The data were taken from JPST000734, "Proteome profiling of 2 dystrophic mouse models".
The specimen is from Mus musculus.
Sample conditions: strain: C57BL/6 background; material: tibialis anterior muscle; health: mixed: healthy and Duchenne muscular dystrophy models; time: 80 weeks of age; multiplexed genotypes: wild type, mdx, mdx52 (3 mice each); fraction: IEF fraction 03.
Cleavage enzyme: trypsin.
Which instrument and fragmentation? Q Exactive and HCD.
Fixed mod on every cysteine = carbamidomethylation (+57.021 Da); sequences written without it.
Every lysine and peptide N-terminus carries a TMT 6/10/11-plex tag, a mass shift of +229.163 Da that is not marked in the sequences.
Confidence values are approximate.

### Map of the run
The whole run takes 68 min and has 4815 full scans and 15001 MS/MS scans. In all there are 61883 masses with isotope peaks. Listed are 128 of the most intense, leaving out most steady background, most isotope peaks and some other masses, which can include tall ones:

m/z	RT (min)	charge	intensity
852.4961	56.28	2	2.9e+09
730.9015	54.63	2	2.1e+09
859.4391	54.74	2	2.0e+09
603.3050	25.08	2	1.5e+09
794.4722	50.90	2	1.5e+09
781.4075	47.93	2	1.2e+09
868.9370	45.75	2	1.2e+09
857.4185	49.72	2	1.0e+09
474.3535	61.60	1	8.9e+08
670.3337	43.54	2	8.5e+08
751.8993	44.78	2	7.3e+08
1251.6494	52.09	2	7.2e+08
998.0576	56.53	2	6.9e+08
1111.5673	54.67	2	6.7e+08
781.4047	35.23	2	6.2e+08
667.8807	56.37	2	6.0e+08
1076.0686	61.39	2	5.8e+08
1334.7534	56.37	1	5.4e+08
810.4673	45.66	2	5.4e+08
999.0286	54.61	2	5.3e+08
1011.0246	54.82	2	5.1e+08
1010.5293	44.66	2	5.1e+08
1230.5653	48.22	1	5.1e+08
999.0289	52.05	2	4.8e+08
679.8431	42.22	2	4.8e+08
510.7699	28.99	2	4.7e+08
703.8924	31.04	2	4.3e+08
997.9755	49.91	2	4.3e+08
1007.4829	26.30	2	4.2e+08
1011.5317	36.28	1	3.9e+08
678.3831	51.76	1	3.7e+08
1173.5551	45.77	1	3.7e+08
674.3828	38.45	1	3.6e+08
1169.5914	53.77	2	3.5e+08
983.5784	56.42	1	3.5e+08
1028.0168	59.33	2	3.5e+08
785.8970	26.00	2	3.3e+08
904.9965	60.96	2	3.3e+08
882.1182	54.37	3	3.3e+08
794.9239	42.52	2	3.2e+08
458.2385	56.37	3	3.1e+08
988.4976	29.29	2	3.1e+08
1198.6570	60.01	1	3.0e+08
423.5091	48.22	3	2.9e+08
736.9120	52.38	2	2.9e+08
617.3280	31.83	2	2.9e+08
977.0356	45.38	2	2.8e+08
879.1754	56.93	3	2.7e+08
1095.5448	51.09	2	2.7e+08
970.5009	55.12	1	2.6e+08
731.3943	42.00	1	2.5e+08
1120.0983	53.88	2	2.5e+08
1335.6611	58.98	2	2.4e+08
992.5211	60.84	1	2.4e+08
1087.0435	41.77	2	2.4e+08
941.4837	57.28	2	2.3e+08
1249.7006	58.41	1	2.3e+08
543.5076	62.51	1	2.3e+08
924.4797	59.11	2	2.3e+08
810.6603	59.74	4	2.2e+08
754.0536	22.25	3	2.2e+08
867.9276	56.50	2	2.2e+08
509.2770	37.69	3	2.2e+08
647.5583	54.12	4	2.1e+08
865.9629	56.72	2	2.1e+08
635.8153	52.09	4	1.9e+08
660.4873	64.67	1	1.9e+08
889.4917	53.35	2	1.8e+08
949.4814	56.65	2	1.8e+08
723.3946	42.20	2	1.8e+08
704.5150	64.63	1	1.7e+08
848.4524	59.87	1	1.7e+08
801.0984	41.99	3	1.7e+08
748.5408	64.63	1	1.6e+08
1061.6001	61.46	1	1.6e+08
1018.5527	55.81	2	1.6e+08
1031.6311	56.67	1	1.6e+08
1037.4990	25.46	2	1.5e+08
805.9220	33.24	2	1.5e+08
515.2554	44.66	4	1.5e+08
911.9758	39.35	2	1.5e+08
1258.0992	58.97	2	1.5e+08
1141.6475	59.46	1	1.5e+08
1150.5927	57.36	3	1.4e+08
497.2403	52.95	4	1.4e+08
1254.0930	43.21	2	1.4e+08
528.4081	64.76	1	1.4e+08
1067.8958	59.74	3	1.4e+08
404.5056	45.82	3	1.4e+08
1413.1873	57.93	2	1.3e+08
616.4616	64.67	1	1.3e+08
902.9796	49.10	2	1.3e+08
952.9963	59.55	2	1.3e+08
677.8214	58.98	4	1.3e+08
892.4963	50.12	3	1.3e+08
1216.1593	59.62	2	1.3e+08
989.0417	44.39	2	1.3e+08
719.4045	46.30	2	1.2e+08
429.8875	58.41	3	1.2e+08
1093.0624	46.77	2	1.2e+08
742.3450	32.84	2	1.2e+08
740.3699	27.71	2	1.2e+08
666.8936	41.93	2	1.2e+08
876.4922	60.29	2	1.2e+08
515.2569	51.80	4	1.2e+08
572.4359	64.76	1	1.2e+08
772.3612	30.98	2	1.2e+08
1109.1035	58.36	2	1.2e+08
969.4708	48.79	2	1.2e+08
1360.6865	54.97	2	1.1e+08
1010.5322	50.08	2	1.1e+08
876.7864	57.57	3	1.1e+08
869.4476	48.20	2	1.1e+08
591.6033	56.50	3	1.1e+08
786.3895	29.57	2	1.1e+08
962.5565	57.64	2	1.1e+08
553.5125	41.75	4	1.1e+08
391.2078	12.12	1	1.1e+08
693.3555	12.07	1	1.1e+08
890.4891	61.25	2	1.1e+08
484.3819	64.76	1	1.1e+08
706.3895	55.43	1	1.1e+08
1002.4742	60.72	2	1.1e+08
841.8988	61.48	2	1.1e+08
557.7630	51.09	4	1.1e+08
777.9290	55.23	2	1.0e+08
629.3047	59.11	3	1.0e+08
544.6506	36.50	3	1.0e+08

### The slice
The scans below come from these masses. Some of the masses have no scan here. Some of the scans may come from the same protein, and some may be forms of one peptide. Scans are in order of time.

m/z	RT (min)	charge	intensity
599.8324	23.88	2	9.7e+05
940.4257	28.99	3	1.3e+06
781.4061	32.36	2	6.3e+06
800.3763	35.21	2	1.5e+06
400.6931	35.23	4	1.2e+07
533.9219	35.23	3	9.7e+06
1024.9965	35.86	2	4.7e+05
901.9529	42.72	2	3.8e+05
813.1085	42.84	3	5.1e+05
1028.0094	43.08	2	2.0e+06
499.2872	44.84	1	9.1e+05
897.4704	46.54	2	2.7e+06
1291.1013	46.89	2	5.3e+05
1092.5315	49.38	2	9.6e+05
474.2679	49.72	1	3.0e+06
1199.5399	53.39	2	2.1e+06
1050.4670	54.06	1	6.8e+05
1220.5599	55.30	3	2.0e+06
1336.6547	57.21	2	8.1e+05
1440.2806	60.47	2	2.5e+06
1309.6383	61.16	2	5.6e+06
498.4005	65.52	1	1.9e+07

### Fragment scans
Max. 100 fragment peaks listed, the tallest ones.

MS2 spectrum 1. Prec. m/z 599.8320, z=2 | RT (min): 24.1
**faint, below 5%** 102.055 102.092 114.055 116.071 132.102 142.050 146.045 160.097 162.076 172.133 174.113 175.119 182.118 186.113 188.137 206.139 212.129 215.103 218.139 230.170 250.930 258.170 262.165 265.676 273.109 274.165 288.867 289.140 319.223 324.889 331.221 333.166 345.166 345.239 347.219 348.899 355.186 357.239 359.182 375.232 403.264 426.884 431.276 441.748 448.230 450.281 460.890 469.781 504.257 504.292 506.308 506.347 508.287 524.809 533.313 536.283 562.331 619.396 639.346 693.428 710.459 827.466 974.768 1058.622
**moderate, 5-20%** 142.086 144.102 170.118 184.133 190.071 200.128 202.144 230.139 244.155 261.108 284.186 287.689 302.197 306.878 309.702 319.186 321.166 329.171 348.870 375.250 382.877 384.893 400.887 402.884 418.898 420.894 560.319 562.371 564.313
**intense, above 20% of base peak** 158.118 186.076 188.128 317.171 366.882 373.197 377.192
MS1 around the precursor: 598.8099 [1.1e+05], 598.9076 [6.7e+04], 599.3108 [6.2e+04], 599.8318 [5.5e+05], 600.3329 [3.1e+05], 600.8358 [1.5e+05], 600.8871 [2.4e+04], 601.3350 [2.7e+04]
First choice: no reliable match

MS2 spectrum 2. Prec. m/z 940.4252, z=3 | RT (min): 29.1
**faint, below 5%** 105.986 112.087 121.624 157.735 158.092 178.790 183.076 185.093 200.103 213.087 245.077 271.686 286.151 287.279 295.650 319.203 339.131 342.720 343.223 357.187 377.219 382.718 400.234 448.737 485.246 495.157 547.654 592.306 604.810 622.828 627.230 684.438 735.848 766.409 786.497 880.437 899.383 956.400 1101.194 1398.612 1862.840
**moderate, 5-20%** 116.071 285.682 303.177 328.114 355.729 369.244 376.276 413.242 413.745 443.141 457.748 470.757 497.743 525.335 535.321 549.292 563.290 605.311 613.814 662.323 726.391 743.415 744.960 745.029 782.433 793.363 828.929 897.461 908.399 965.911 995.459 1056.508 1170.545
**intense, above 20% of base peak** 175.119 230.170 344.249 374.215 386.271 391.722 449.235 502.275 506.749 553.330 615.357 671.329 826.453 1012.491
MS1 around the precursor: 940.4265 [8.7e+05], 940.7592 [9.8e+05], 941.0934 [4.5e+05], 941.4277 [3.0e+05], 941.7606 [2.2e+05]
First choice: RPSPDDDLTDEDNDDM[Oxidation]QLQAQR
Match confidence: 99%
Could also be: none
Ions assigned:
- y1 +R, 175.119
- y2 +Q, 303.177
- y3 +A, 374.215
- y4 +Q, 502.275
- y5 +L, 615.357
- y6 +Q, 743.415
- b1 +R, 386.271
- b3(2+) +PS, 285.682
- b5 +PD, 782.433
- b5(2+), 391.722
- b6 +D, 897.461
- b6(2+), 449.235
- b7 +D, 1012.491
- b7(2+), 506.749
- b8(2+) +L, 563.290
- b9(2+) +T, 613.814
- b10(2+) +D, 671.329
- b11(2+) +E, 735.848
- b12(2+) +D, 793.363
- y1-NH3, 158.092
- y2-NH3, 286.151
- y3-NH3, 357.187
- y4-NH3, 485.246
- y6-NH3, 726.391
- y7-CH4SO, 826.453
- y9-CH4SO, 1056.508
- y10-CH4SO, 1170.545
- b3-NH3, 553.330
- b5-H2O(2+), 382.718
- b6-NH3, 880.437
- b7-NH3, 995.459
- b7-H2O(2+), 497.743
- b9-H2O(2+), 604.810
- b10-H2O(2+), 662.323
- b14-NH3(2+), 899.383
- b15-H2O(2+), 956.400
- internal PS, 185.093
- internal QA, 200.103
- internal PD, 213.087
- internal DE, 245.077
- internal PDD, 328.114
- internal PDDD, 443.141
- internal PSPDDD, 627.230
- imm(R-NH3), 112.087
- cleaved tag, 230.170

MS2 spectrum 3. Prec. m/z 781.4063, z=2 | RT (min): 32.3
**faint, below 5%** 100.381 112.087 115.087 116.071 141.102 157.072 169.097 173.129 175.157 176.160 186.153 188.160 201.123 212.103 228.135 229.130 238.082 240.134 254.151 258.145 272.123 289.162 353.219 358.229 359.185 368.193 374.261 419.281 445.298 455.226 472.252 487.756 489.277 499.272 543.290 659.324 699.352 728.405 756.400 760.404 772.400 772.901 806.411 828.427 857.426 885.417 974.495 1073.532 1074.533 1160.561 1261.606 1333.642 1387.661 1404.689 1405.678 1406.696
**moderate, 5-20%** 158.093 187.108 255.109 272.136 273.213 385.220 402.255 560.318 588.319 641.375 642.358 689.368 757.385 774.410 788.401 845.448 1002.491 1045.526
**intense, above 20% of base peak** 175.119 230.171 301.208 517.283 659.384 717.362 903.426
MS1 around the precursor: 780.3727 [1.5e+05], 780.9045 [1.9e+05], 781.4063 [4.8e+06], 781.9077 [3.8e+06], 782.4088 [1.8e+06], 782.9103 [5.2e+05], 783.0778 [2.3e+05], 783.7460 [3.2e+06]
First choice: ATDAEADVASLNR
Match confidence: 99%
Could also be: none
Ions assigned:
- y1 +R, 175.119
- y2 +N, 289.162
- y4 +SL, 489.277
- y5 +A, 560.318
- y6 +V, 659.384
- y7 +D, 774.410
- y8 +A, 845.448
- y9 +E, 974.495
- y10 +A, 1045.526
- y12 +TD, 1261.606
- b1 +A, 301.208
- b2 +T, 402.255
- b3 +D, 517.283
- b4 +A, 588.319
- b5 +E, 717.362
- b6 +A, 788.401
- b7 +D, 903.426
- b8 +V, 1002.491
- b9 +A, 1073.532
- b10 +S, 1160.561
- y1-NH3, 158.093
- y2-NH3, 272.136
- y3-NH3, 385.220
- y4-NH3, 472.252
- y5-NH3, 543.290
- y6-H2O, 641.375
- y6-NH3, 642.358
- y7-H2O, 756.400
- y7-NH3, 757.385
- y8-NH3, 828.427
- b3-H2O, 499.272
- b5-H2O, 699.352
- b7-H2O, 885.417
- a1, 273.213
- a2, 374.261
- a5, 689.368
- a6, 760.404
- parent-H2O(2+), 772.400
- internal SL-CO, 173.129
- internal SL, 201.123
- internal LN, 228.135
- internal VAS-H2O, 240.134
- internal VAS, 258.145
- internal AEA, 272.123
- imm(R-NH3), 112.087
- cleaved tag, 230.171
- parent-H2O(2+) iso1, 772.901

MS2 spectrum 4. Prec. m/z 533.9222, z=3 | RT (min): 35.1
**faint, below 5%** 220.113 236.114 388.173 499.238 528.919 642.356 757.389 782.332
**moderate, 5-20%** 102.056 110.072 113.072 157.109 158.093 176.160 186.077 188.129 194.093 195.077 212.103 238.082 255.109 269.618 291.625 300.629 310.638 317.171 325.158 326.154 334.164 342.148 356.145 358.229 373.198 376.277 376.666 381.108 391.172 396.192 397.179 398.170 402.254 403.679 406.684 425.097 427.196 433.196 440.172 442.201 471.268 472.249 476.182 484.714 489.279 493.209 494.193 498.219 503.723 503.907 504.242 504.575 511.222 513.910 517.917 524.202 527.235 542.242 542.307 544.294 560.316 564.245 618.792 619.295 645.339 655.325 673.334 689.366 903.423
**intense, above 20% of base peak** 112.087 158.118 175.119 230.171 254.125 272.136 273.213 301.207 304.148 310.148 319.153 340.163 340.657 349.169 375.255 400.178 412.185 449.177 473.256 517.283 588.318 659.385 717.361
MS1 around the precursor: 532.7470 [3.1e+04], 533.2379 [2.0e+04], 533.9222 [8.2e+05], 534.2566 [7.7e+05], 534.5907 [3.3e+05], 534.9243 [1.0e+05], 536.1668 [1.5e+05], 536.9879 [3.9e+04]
Compared with scan 3, the neutral mass is about 37.95 Da heavier. The peaks in common include that scan's b2, b3, b4, b5, y1, y4, y5 and y6.
First choice: ATDAEADVASLNR, carrying a calcium ion in place of two protons (+37.947 Da) at an undetermined site
Match confidence: 90%
Could also be: none
Ions assigned:
- y1 +R, 175.119
- y4 +SLN, 489.279
- y5 +A, 560.316
- y6 +V, 659.385
- y7(2+) +D[Cation:Ca], 406.684
- y8(2+) +A, 442.201
- y10(2+) +AE, 542.242
- b1 +A, 301.207
- b2 +T, 402.254
- b3 +D, 517.283
- b4 +A, 588.318
- b5 +E, 717.361
- y1-H2O, 157.109
- y1-NH3, 158.093
- y2-NH3, 272.136
- y4-H2O, 471.268
- y4-NH3, 472.249
- y5-H2O, 542.307
- y6-NH3, 642.356
- y7-NH3(2+), 398.170
- y8-H2O(2+), 433.196
- a1, 273.213
- a5, 689.366
- internal AEAD[Cation:Ca], 425.097
- imm(E), 102.056
- imm(R-NH3), 112.087
- cleaved tag, 230.171

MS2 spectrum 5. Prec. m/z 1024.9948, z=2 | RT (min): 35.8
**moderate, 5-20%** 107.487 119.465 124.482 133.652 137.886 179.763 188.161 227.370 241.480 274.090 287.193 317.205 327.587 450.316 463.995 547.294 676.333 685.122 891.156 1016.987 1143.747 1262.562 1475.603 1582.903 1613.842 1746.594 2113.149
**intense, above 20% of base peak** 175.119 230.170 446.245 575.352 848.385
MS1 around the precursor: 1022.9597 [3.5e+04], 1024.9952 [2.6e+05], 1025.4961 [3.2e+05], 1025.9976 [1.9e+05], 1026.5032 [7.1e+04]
First choice: SETEGDESPTPDSSLIR
Match confidence: 99%
Could also be: none
Ions assigned:
- y1 +R, 175.119
- y5, 575.352
- b1 +S, 317.205
- b2 +E, 446.245
- b3 +T, 547.294
- b4 +E, 676.333
- b6 +GD, 848.385
- b10, 1262.562
- cleaved tag, 230.170

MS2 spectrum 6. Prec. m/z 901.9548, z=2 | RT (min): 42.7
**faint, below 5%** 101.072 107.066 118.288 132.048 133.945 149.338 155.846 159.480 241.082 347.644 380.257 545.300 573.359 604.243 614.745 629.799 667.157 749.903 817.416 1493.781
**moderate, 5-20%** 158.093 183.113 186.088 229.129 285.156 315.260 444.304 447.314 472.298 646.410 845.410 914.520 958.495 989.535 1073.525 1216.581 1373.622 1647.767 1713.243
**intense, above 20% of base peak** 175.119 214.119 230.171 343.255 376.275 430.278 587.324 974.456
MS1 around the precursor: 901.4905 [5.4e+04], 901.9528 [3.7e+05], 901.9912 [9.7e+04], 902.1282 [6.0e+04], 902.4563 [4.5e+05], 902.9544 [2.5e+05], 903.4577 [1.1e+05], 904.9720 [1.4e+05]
First choice: LEDEEEVNADLAAR
Match confidence: 99%
Could also be: none
Ions assigned:
- y1 +R, 175.119
- y4 +LAA, 430.278
- y5 +D, 545.300
- y9, 958.495
- y11 +EE, 1216.581
- b1 +L, 343.255
- b2 +E, 472.298
- b3 +D, 587.324
- b5 +EE, 845.410
- b6 +E, 974.456
- b7 +V, 1073.525
- b10 +NAD, 1373.622
- y1-NH3, 158.093
- y2-NH3, 229.129
- a1, 315.260
- a2, 444.304
- a5, 817.416
- internal NA, 186.088
- internal VN, 214.119
- internal VNA, 285.156
- cleaved tag, 230.171

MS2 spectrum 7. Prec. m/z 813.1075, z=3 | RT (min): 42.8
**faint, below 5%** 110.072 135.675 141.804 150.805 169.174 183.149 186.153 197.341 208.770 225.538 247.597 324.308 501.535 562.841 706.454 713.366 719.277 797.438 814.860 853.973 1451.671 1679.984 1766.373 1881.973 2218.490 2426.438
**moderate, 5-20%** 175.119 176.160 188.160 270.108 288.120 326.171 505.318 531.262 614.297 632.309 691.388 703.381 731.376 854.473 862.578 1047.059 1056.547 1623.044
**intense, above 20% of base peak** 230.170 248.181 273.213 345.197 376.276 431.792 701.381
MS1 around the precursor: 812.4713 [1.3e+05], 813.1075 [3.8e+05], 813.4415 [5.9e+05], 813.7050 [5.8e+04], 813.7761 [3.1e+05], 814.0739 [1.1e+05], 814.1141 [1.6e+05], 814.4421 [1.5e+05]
First choice: N[Deamidated]GETVPIDEQFDKEK
Match confidence: 99%
Could also be: none
Ions assigned:
- y1 +K, 376.276
- y2 +E, 505.318
- y3 +K, 862.578
- y3(2+), 431.792
- y5(2+) +FD, 562.841
- y7(2+) +EQ, 691.388
- y10(2+) +PID, 853.973
- y14(2+), 1047.059
- b1 +N[Deamidated], 345.197
- b3 +GE, 531.262
- b4 +T, 632.309
- b5 +V, 731.376
- b8 +PID, 1056.547
- b4-H2O, 614.297
- b5-H2O, 713.366
- a5, 703.381
- internal GET-H2O, 270.108
- internal GET, 288.120
- internal PID, 326.171
- cleaved tag, 230.170

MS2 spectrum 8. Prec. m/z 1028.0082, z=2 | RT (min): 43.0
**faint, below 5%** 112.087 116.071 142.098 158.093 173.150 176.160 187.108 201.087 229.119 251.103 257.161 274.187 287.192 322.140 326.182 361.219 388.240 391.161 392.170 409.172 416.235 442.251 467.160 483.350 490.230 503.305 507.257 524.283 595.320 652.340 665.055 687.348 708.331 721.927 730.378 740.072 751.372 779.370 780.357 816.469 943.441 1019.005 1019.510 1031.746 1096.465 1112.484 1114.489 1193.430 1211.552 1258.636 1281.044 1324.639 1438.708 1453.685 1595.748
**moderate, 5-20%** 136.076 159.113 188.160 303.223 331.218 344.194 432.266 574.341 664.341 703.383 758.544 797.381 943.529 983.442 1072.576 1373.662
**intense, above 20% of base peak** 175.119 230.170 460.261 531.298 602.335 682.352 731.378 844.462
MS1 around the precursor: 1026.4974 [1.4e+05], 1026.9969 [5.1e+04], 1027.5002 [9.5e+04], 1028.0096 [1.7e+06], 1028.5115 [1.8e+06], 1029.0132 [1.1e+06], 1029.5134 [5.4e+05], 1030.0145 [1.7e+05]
First choice: TEAAEIVEGEDSAYSVR
Match confidence: 99%
Could also be: none
Ions assigned:
- y1 +R, 175.119
- y2 +V, 274.187
- y3 +S, 361.219
- y4 +Y, 524.283
- y5 +A, 595.320
- y6 +S, 682.352
- y7 +D, 797.381
- y9 +GE, 983.442
- y10 +E, 1112.484
- y11 +V, 1211.552
- y12 +I, 1324.639
- y13 +E, 1453.685
- y15 +AA, 1595.748
- b1 +T, 331.218
- b2 +E, 460.261
- b3 +A, 531.298
- b4 +A, 602.335
- b5 +E, 731.378
- b6 +I, 844.462
- b7 +V, 943.529
- b8 +E, 1072.576
- b10 +GE, 1258.636
- b11 +D, 1373.662
- y1-NH3, 158.093
- y2-NH3, 257.161
- y3-NH3, 344.194
- y4-NH3, 507.257
- y6-H2O, 664.341
- y7-H2O, 779.370
- y7-NH3, 780.357
- b2-H2O, 442.251
- a1, 303.223
- a2, 432.266
- a3, 503.305
- a4, 574.341
- a5, 703.383
- a6, 816.469
- parent-H2O(2+), 1019.005
- internal SV-CO, 159.113
- internal SV, 187.108
- internal EA, 201.087
- internal VE, 229.119
- internal YS, 251.103
- internal SAY, 322.140
- internal SAYS, 409.172
- imm(R-NH3), 112.087
- imm(Y), 136.076
- cleaved tag, 230.170
- parent-H2O(2+) iso1, 1019.510

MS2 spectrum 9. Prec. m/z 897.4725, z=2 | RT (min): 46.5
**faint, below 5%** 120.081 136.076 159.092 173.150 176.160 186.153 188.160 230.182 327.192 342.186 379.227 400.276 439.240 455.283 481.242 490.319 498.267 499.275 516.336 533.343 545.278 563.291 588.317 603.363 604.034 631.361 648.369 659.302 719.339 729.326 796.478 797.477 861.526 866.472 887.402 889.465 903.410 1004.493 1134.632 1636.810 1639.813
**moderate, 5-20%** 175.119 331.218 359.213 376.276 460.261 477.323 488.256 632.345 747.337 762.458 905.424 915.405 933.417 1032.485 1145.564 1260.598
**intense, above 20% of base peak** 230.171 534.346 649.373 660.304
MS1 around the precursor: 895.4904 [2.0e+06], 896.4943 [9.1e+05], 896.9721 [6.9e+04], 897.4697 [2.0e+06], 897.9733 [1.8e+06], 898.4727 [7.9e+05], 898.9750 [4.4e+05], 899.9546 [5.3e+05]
First choice: EEGDSWVLN[Deamidated]GTK
Match confidence: 99%
Could also be: none
Ions assigned:
- y1 +K, 376.276
- y2 +T, 477.323
- y3 +G, 534.346
- y4 +N[Deamidated], 649.373
- y5 +L, 762.458
- y6 +V, 861.526
- y8 +SW, 1134.632
- b1 +E, 359.213
- b2 +E, 488.256
- b3 +G, 545.278
- b4 +D, 660.304
- b5 +S, 747.337
- b6 +W, 933.417
- b7 +V, 1032.485
- b8 +L, 1145.564
- b9 +N[Deamidated], 1260.598
- y3-H2O, 516.336
- y4-H2O, 631.361
- y4-NH3, 632.345
- b5-H2O, 729.326
- b6-H2O, 915.405
- a1, 331.218
- a2, 460.261
- a5, 719.339
- a6, 905.424
- a7, 1004.493
- imm(W), 159.092
- cleaved tag, 230.171

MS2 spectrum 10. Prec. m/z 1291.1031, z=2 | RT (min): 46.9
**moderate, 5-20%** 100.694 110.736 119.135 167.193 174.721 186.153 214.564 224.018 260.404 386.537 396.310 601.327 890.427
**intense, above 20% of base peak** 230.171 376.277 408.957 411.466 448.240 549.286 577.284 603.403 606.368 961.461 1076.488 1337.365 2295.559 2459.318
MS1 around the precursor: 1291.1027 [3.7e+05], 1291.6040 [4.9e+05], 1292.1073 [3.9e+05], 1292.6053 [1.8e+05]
First choice: W[Dioxidation]EQGQADYM[Oxidation]GADSFDNIK
Match confidence: 40%
Could also be: none
Ions assigned:
- y1 +K, 376.277
- y3 +NI, 603.403
- b1 +W[Dioxidation], 448.240
- b2 +E, 577.284
- b5 +QGQ, 890.427
- b6 +A, 961.461
- b7 +D, 1076.488
- a2, 549.286
- cleaved tag, 230.171

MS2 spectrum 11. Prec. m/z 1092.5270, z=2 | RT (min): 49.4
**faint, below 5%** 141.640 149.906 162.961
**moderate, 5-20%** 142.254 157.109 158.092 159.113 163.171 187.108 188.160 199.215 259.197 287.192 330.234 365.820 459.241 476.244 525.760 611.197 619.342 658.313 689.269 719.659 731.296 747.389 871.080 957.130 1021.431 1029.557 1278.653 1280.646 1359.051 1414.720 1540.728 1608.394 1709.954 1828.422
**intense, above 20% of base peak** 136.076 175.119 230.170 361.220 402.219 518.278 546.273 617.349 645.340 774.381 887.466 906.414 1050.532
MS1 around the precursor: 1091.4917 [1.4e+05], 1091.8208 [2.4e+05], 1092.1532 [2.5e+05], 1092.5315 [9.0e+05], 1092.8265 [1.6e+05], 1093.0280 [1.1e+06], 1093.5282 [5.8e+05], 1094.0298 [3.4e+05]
First choice: GDGSVELYLDCAQADSVR
Match confidence: 99%
Could also be: none
Ions assigned:
- y1 +R, 175.119
- y3 +SV, 361.220
- y4 +D, 476.244
- y8, 906.414
- y9 +D, 1021.431
- b1 +G, 287.192
- b2 +D, 402.219
- b3 +G, 459.241
- b4 +S, 546.273
- b5 +V, 645.340
- b6 +E, 774.381
- b7 +L, 887.466
- b8 +Y, 1050.532
- b10 +LD, 1278.653
- y1-H2O, 157.109
- y1-NH3, 158.092
- y6-NH3, 658.313
- a1, 259.197
- a4, 518.278
- a5, 617.349
- internal SV-CO, 159.113
- internal SV, 187.108
- imm(Y), 136.076
- cleaved tag, 230.170

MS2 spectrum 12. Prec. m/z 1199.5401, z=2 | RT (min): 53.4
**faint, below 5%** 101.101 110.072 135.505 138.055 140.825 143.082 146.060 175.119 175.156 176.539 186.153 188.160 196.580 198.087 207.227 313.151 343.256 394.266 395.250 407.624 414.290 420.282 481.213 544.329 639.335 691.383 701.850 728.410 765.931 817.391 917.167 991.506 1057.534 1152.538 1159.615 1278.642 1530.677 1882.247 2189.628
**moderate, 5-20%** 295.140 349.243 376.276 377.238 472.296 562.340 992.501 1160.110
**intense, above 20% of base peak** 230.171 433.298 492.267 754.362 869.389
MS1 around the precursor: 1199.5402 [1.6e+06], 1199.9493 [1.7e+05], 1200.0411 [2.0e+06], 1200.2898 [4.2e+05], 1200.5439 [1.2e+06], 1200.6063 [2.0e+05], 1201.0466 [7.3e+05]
First choice: FDFDDGGTYCGGWEEGK
Match confidence: 99%
Could also be: none
Ions assigned:
- y1 +K, 376.276
- y2 +G, 433.298
- y3 +E, 562.340
- y4 +E, 691.383
- y7 +GGW, 991.506
- b1 +F, 377.238
- b2 +D, 492.267
- b3 +F, 639.335
- b4 +D, 754.362
- b5 +D, 869.389
- y3-H2O, 544.329
- a1, 349.243
- cleaved tag, 230.171
- y7 iso1, 992.501

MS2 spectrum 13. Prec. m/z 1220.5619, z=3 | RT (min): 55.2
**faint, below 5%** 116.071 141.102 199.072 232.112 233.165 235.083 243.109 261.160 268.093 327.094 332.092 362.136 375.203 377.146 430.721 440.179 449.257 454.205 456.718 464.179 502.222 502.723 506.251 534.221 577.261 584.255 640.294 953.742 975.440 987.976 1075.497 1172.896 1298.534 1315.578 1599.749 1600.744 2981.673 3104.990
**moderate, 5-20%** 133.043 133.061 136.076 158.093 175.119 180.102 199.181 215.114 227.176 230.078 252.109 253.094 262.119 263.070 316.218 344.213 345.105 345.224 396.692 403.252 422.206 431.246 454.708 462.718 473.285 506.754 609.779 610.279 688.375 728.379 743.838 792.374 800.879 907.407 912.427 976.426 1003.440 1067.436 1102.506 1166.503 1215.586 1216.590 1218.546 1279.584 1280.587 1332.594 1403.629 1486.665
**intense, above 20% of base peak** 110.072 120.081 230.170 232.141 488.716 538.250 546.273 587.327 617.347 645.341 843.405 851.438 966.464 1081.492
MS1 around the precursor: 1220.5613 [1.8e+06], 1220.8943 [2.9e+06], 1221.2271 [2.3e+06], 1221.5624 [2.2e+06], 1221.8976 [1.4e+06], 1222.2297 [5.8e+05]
First choice: NSDVM[Oxidation]DCVILDDGGFLLM[Oxidation]ANHDDYTNQIGR
Match confidence: 99%
Could also be: none
Ions assigned:
- y1 +R, 175.119
- y2 +G, 232.141
- y3 +I, 345.224
- y4 +Q, 473.285
- y5 +N, 587.327
- y6 +T, 688.375
- y7 +Y, 851.438
- y8 +D, 966.464
- y9 +D, 1081.492
- y10 +H, 1218.546
- y10(2+), 609.779
- y11 +N, 1332.594
- y12 +A, 1403.629
- b1 +N, 344.213
- b2 +S, 431.246
- b3 +D, 546.273
- b4 +V, 645.341
- b5 +M[Oxidation], 792.374
- b6 +D, 907.407
- b7 +C, 1067.436
- b8 +V, 1166.503
- b9 +I, 1279.584
- b24(2+), 1486.665
- y1-NH3, 158.093
- y2-NH3, 215.114
- y11-NH3, 1315.578
- y14-CH4SO, 1599.749
- b5-CH4SO, 728.379
- b6-CH4SO, 843.405
- b7-CH4SO, 1003.440
- b8-CH4SO, 1102.506
- b9-CH4SO, 1215.586
- a1, 316.218
- a2, 403.252
- a4, 617.347
- internal IL-CO, 199.181
- internal IL, 227.176
- internal DGG, 230.078
- internal FL-CO, 233.165
- internal NQ, 243.109
- internal NH, 252.109
- internal HD, 253.094
- internal FL, 261.160
- internal GGF, 262.119
- internal M[Oxidation]D, 263.070
- internal DDGG, 345.105
- internal DVM[Oxidation], 362.136
- internal GGFL, 375.203
- internal DGGF, 377.146
- imm(H), 110.072
- imm(F), 120.081
- imm(C(cam)), 133.043
- imm(Y), 136.076
- cleaved tag, 230.170
- y10(2+) iso1, 610.279
- b9-CH4SO iso1, 1216.590
- b9 iso1, 1280.587
- y14-CH4SO iso1, 1600.744

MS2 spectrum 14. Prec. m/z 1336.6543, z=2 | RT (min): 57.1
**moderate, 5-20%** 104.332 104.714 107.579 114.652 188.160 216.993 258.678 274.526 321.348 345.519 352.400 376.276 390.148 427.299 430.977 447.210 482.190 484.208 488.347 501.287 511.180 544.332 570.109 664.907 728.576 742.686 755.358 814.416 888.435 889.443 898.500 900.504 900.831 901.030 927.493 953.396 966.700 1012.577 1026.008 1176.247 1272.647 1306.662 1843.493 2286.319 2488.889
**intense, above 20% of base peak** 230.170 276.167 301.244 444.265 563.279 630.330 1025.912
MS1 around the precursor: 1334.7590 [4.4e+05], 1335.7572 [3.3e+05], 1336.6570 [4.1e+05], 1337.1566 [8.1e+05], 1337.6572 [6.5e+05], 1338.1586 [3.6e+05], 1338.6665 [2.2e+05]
First choice: VDGETM[Oxidation]IIM[Oxidation]DSFALPVEGTETR
Match confidence: 90%
Could also be: none
Ions assigned:
- y2 +TR, 276.167
- y5 +GTE, 563.279
- y8 +PVE, 888.435
- y12, 1306.662
- b2 +VD, 444.265
- b3 +G, 501.287
- b4 +E, 630.330
- y16-NH3(2+), 889.443
- b6-CH4SO, 814.416
- b7-CH4SO, 927.493
- a1, 301.244
- cleaved tag, 230.170

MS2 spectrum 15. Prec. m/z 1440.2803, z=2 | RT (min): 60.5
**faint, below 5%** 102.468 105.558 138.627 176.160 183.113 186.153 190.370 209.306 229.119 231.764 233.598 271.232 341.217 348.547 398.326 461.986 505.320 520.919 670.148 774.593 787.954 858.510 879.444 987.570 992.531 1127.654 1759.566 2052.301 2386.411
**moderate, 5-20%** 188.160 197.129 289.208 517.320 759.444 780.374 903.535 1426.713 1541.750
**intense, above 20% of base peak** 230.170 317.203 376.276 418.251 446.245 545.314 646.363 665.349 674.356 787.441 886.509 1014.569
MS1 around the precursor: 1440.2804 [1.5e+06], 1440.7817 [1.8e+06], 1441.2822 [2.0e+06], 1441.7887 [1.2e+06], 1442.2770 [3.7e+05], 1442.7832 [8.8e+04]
First choice: SEVELVQIVIDGVNYLVDCEK
Match confidence: 99%
Could also be: none
Ions assigned:
- y1 +K, 376.276
- y2 +E, 505.320
- y3 +C, 665.349
- y4 +D, 780.374
- y5 +V, 879.444
- y6 +L, 992.531
- b1 +S, 317.203
- b2 +E, 446.245
- b3 +V, 545.314
- b4 +E, 674.356
- b5 +L, 787.441
- b6 +V, 886.509
- b7 +Q, 1014.569
- b8 +I, 1127.654
- a1, 289.208
- a2, 418.251
- a3, 517.320
- a4, 646.363
- a5, 759.444
- a6, 858.510
- internal EV, 229.119
- internal LVQ, 341.217
- cleaved tag, 230.170

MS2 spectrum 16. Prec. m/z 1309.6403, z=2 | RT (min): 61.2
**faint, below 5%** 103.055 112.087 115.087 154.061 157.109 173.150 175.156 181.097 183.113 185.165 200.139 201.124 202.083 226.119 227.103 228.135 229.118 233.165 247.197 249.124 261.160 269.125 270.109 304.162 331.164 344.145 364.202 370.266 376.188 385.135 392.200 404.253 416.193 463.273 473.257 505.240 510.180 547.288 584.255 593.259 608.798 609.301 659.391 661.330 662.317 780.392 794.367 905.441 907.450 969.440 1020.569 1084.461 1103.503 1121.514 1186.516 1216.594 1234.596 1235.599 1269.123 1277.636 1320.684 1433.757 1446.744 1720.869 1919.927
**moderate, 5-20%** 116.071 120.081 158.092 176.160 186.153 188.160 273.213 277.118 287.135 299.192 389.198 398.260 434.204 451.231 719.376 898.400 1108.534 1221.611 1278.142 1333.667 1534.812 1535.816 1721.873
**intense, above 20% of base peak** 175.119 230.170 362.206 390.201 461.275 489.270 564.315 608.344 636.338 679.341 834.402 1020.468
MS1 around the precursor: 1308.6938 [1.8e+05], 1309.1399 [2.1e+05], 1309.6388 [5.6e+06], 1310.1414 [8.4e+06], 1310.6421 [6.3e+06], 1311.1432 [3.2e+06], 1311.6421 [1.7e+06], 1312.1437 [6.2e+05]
First choice: CVFM[Oxidation]DADTLVLSNIDDLFER
Match confidence: 99%
Could also be: none
Ions assigned:
- y1 +R, 175.119
- y2 +E, 304.162
- y3 +F, 451.231
- y4 +L, 564.315
- y5 +D, 679.341
- y6 +D, 794.367
- y7 +I, 907.450
- y9 +SN, 1108.534
- y10 +L, 1221.611
- y11 +V, 1320.684
- y12 +L, 1433.757
- y13 +T, 1534.812
- y15 +AD, 1720.869
- b1 +C, 390.201
- b2 +V, 489.270
- b3 +F, 636.338
- b5 +M[Oxidation]D, 898.400
- b6 +A, 969.440
- b7 +D, 1084.461
- y1-H2O, 157.109
- y1-NH3, 158.092
- y2-NH3, 287.135
- y3-NH3, 434.204
- y4-NH3, 547.288
- y5-H2O, 661.330
- y5-NH3, 662.317
- b4-CH4SO, 719.376
- b5-CH4SO, 834.402
- b6-CH4SO, 905.441
- b7-CH4SO, 1020.468
- b8-CH4SO, 1121.514
- b9-CH4SO, 1234.596
- b10-CH4SO, 1333.667
- b11-CH4SO, 1446.744
- a1, 362.206
- a2, 461.275
- a3, 608.344
- parent-CH4SO(2+), 1277.636
- internal LS-H2O, 183.113
- internal NI-CO, 200.139
- internal LS, 201.124
- internal SN, 202.083
- internal NI, 228.135
- internal ID, 229.118
- internal LF-CO, 233.165
- internal FE-CO, 249.124
- internal LF, 261.160
- internal FE, 277.118
- internal IDD, 344.145
- internal DLF, 376.188
- imm(R-NH3), 112.087
- imm(F), 120.081
- cleaved tag, 230.170
- b9-CH4SO iso1, 1235.599
- parent-CH4SO(2+) iso1, 1278.142
- y13 iso1, 1535.816
- y15 iso1, 1721.873

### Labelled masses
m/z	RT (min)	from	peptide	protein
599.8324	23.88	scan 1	unassigned	-
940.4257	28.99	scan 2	RPSPDDDLTDEDNDDM[Oxidation]QLQAQR	Nedd4
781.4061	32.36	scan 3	ATDAEADVASLNR	Tpm1 (or a close relative)
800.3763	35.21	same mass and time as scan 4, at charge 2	ATDAEADVASLNR with a calcium ion in place of two protons (+37.947 Da) (unlocalised)	Tpm1 (or a close relative)
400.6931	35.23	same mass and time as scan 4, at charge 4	ATDAEADVASLNR with a calcium ion in place of two protons (+37.947 Da); the site is not settled	Tpm1 (or a close relative)
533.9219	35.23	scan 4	ATDAEADVASLNR and a calcium ion in place of two protons (+37.947 Da), position not fixed by the fragments	Tpm1 (or a close relative)
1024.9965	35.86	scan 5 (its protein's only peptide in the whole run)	SETEGDESPTPDSSLIR	Mylk4 (rests on one peptide)
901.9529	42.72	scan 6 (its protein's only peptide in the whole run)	LEDEEEVNADLAAR	Myh7b (rests on one peptide)
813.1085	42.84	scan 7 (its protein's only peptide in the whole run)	N[Deamidated]GETVPIDEQFDKEK	Kif5b (rests on one peptide)
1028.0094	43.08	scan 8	TEAAEIVEGEDSAYSVR	Flnc
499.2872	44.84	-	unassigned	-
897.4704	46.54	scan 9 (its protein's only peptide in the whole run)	EEGDSWVLN[Deamidated]GTK	Acads (rests on one peptide)
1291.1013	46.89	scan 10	W[Dioxidation]EQGQADYM[Oxidation]GADSFDNIK (only a guess)	Gyg1, if the peptide is right
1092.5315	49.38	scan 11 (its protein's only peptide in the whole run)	GDGSVELYLDCAQADSVR	Thbs4 (rests on one peptide)
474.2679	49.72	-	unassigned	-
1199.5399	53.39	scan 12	FDFDDGGTYCGGWEEGK	Jph1
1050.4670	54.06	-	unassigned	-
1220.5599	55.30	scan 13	NSDVM[Oxidation]DCVILDDGGFLLM[Oxidation]ANHDDYTNQIGR	Cacna2d1
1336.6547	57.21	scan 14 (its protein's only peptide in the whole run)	VDGETM[Oxidation]IIM[Oxidation]DSFALPVEGTETR	Cops5 (rests on one peptide)
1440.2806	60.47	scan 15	SEVELVQIVIDGVNYLVDCEK	Ckmt2
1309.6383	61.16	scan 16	CVFM[Oxidation]DADTLVLSNIDDLFER	Gyg1
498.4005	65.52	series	probably an ethoxylated polymer, one of a series with steps of C2H4O	-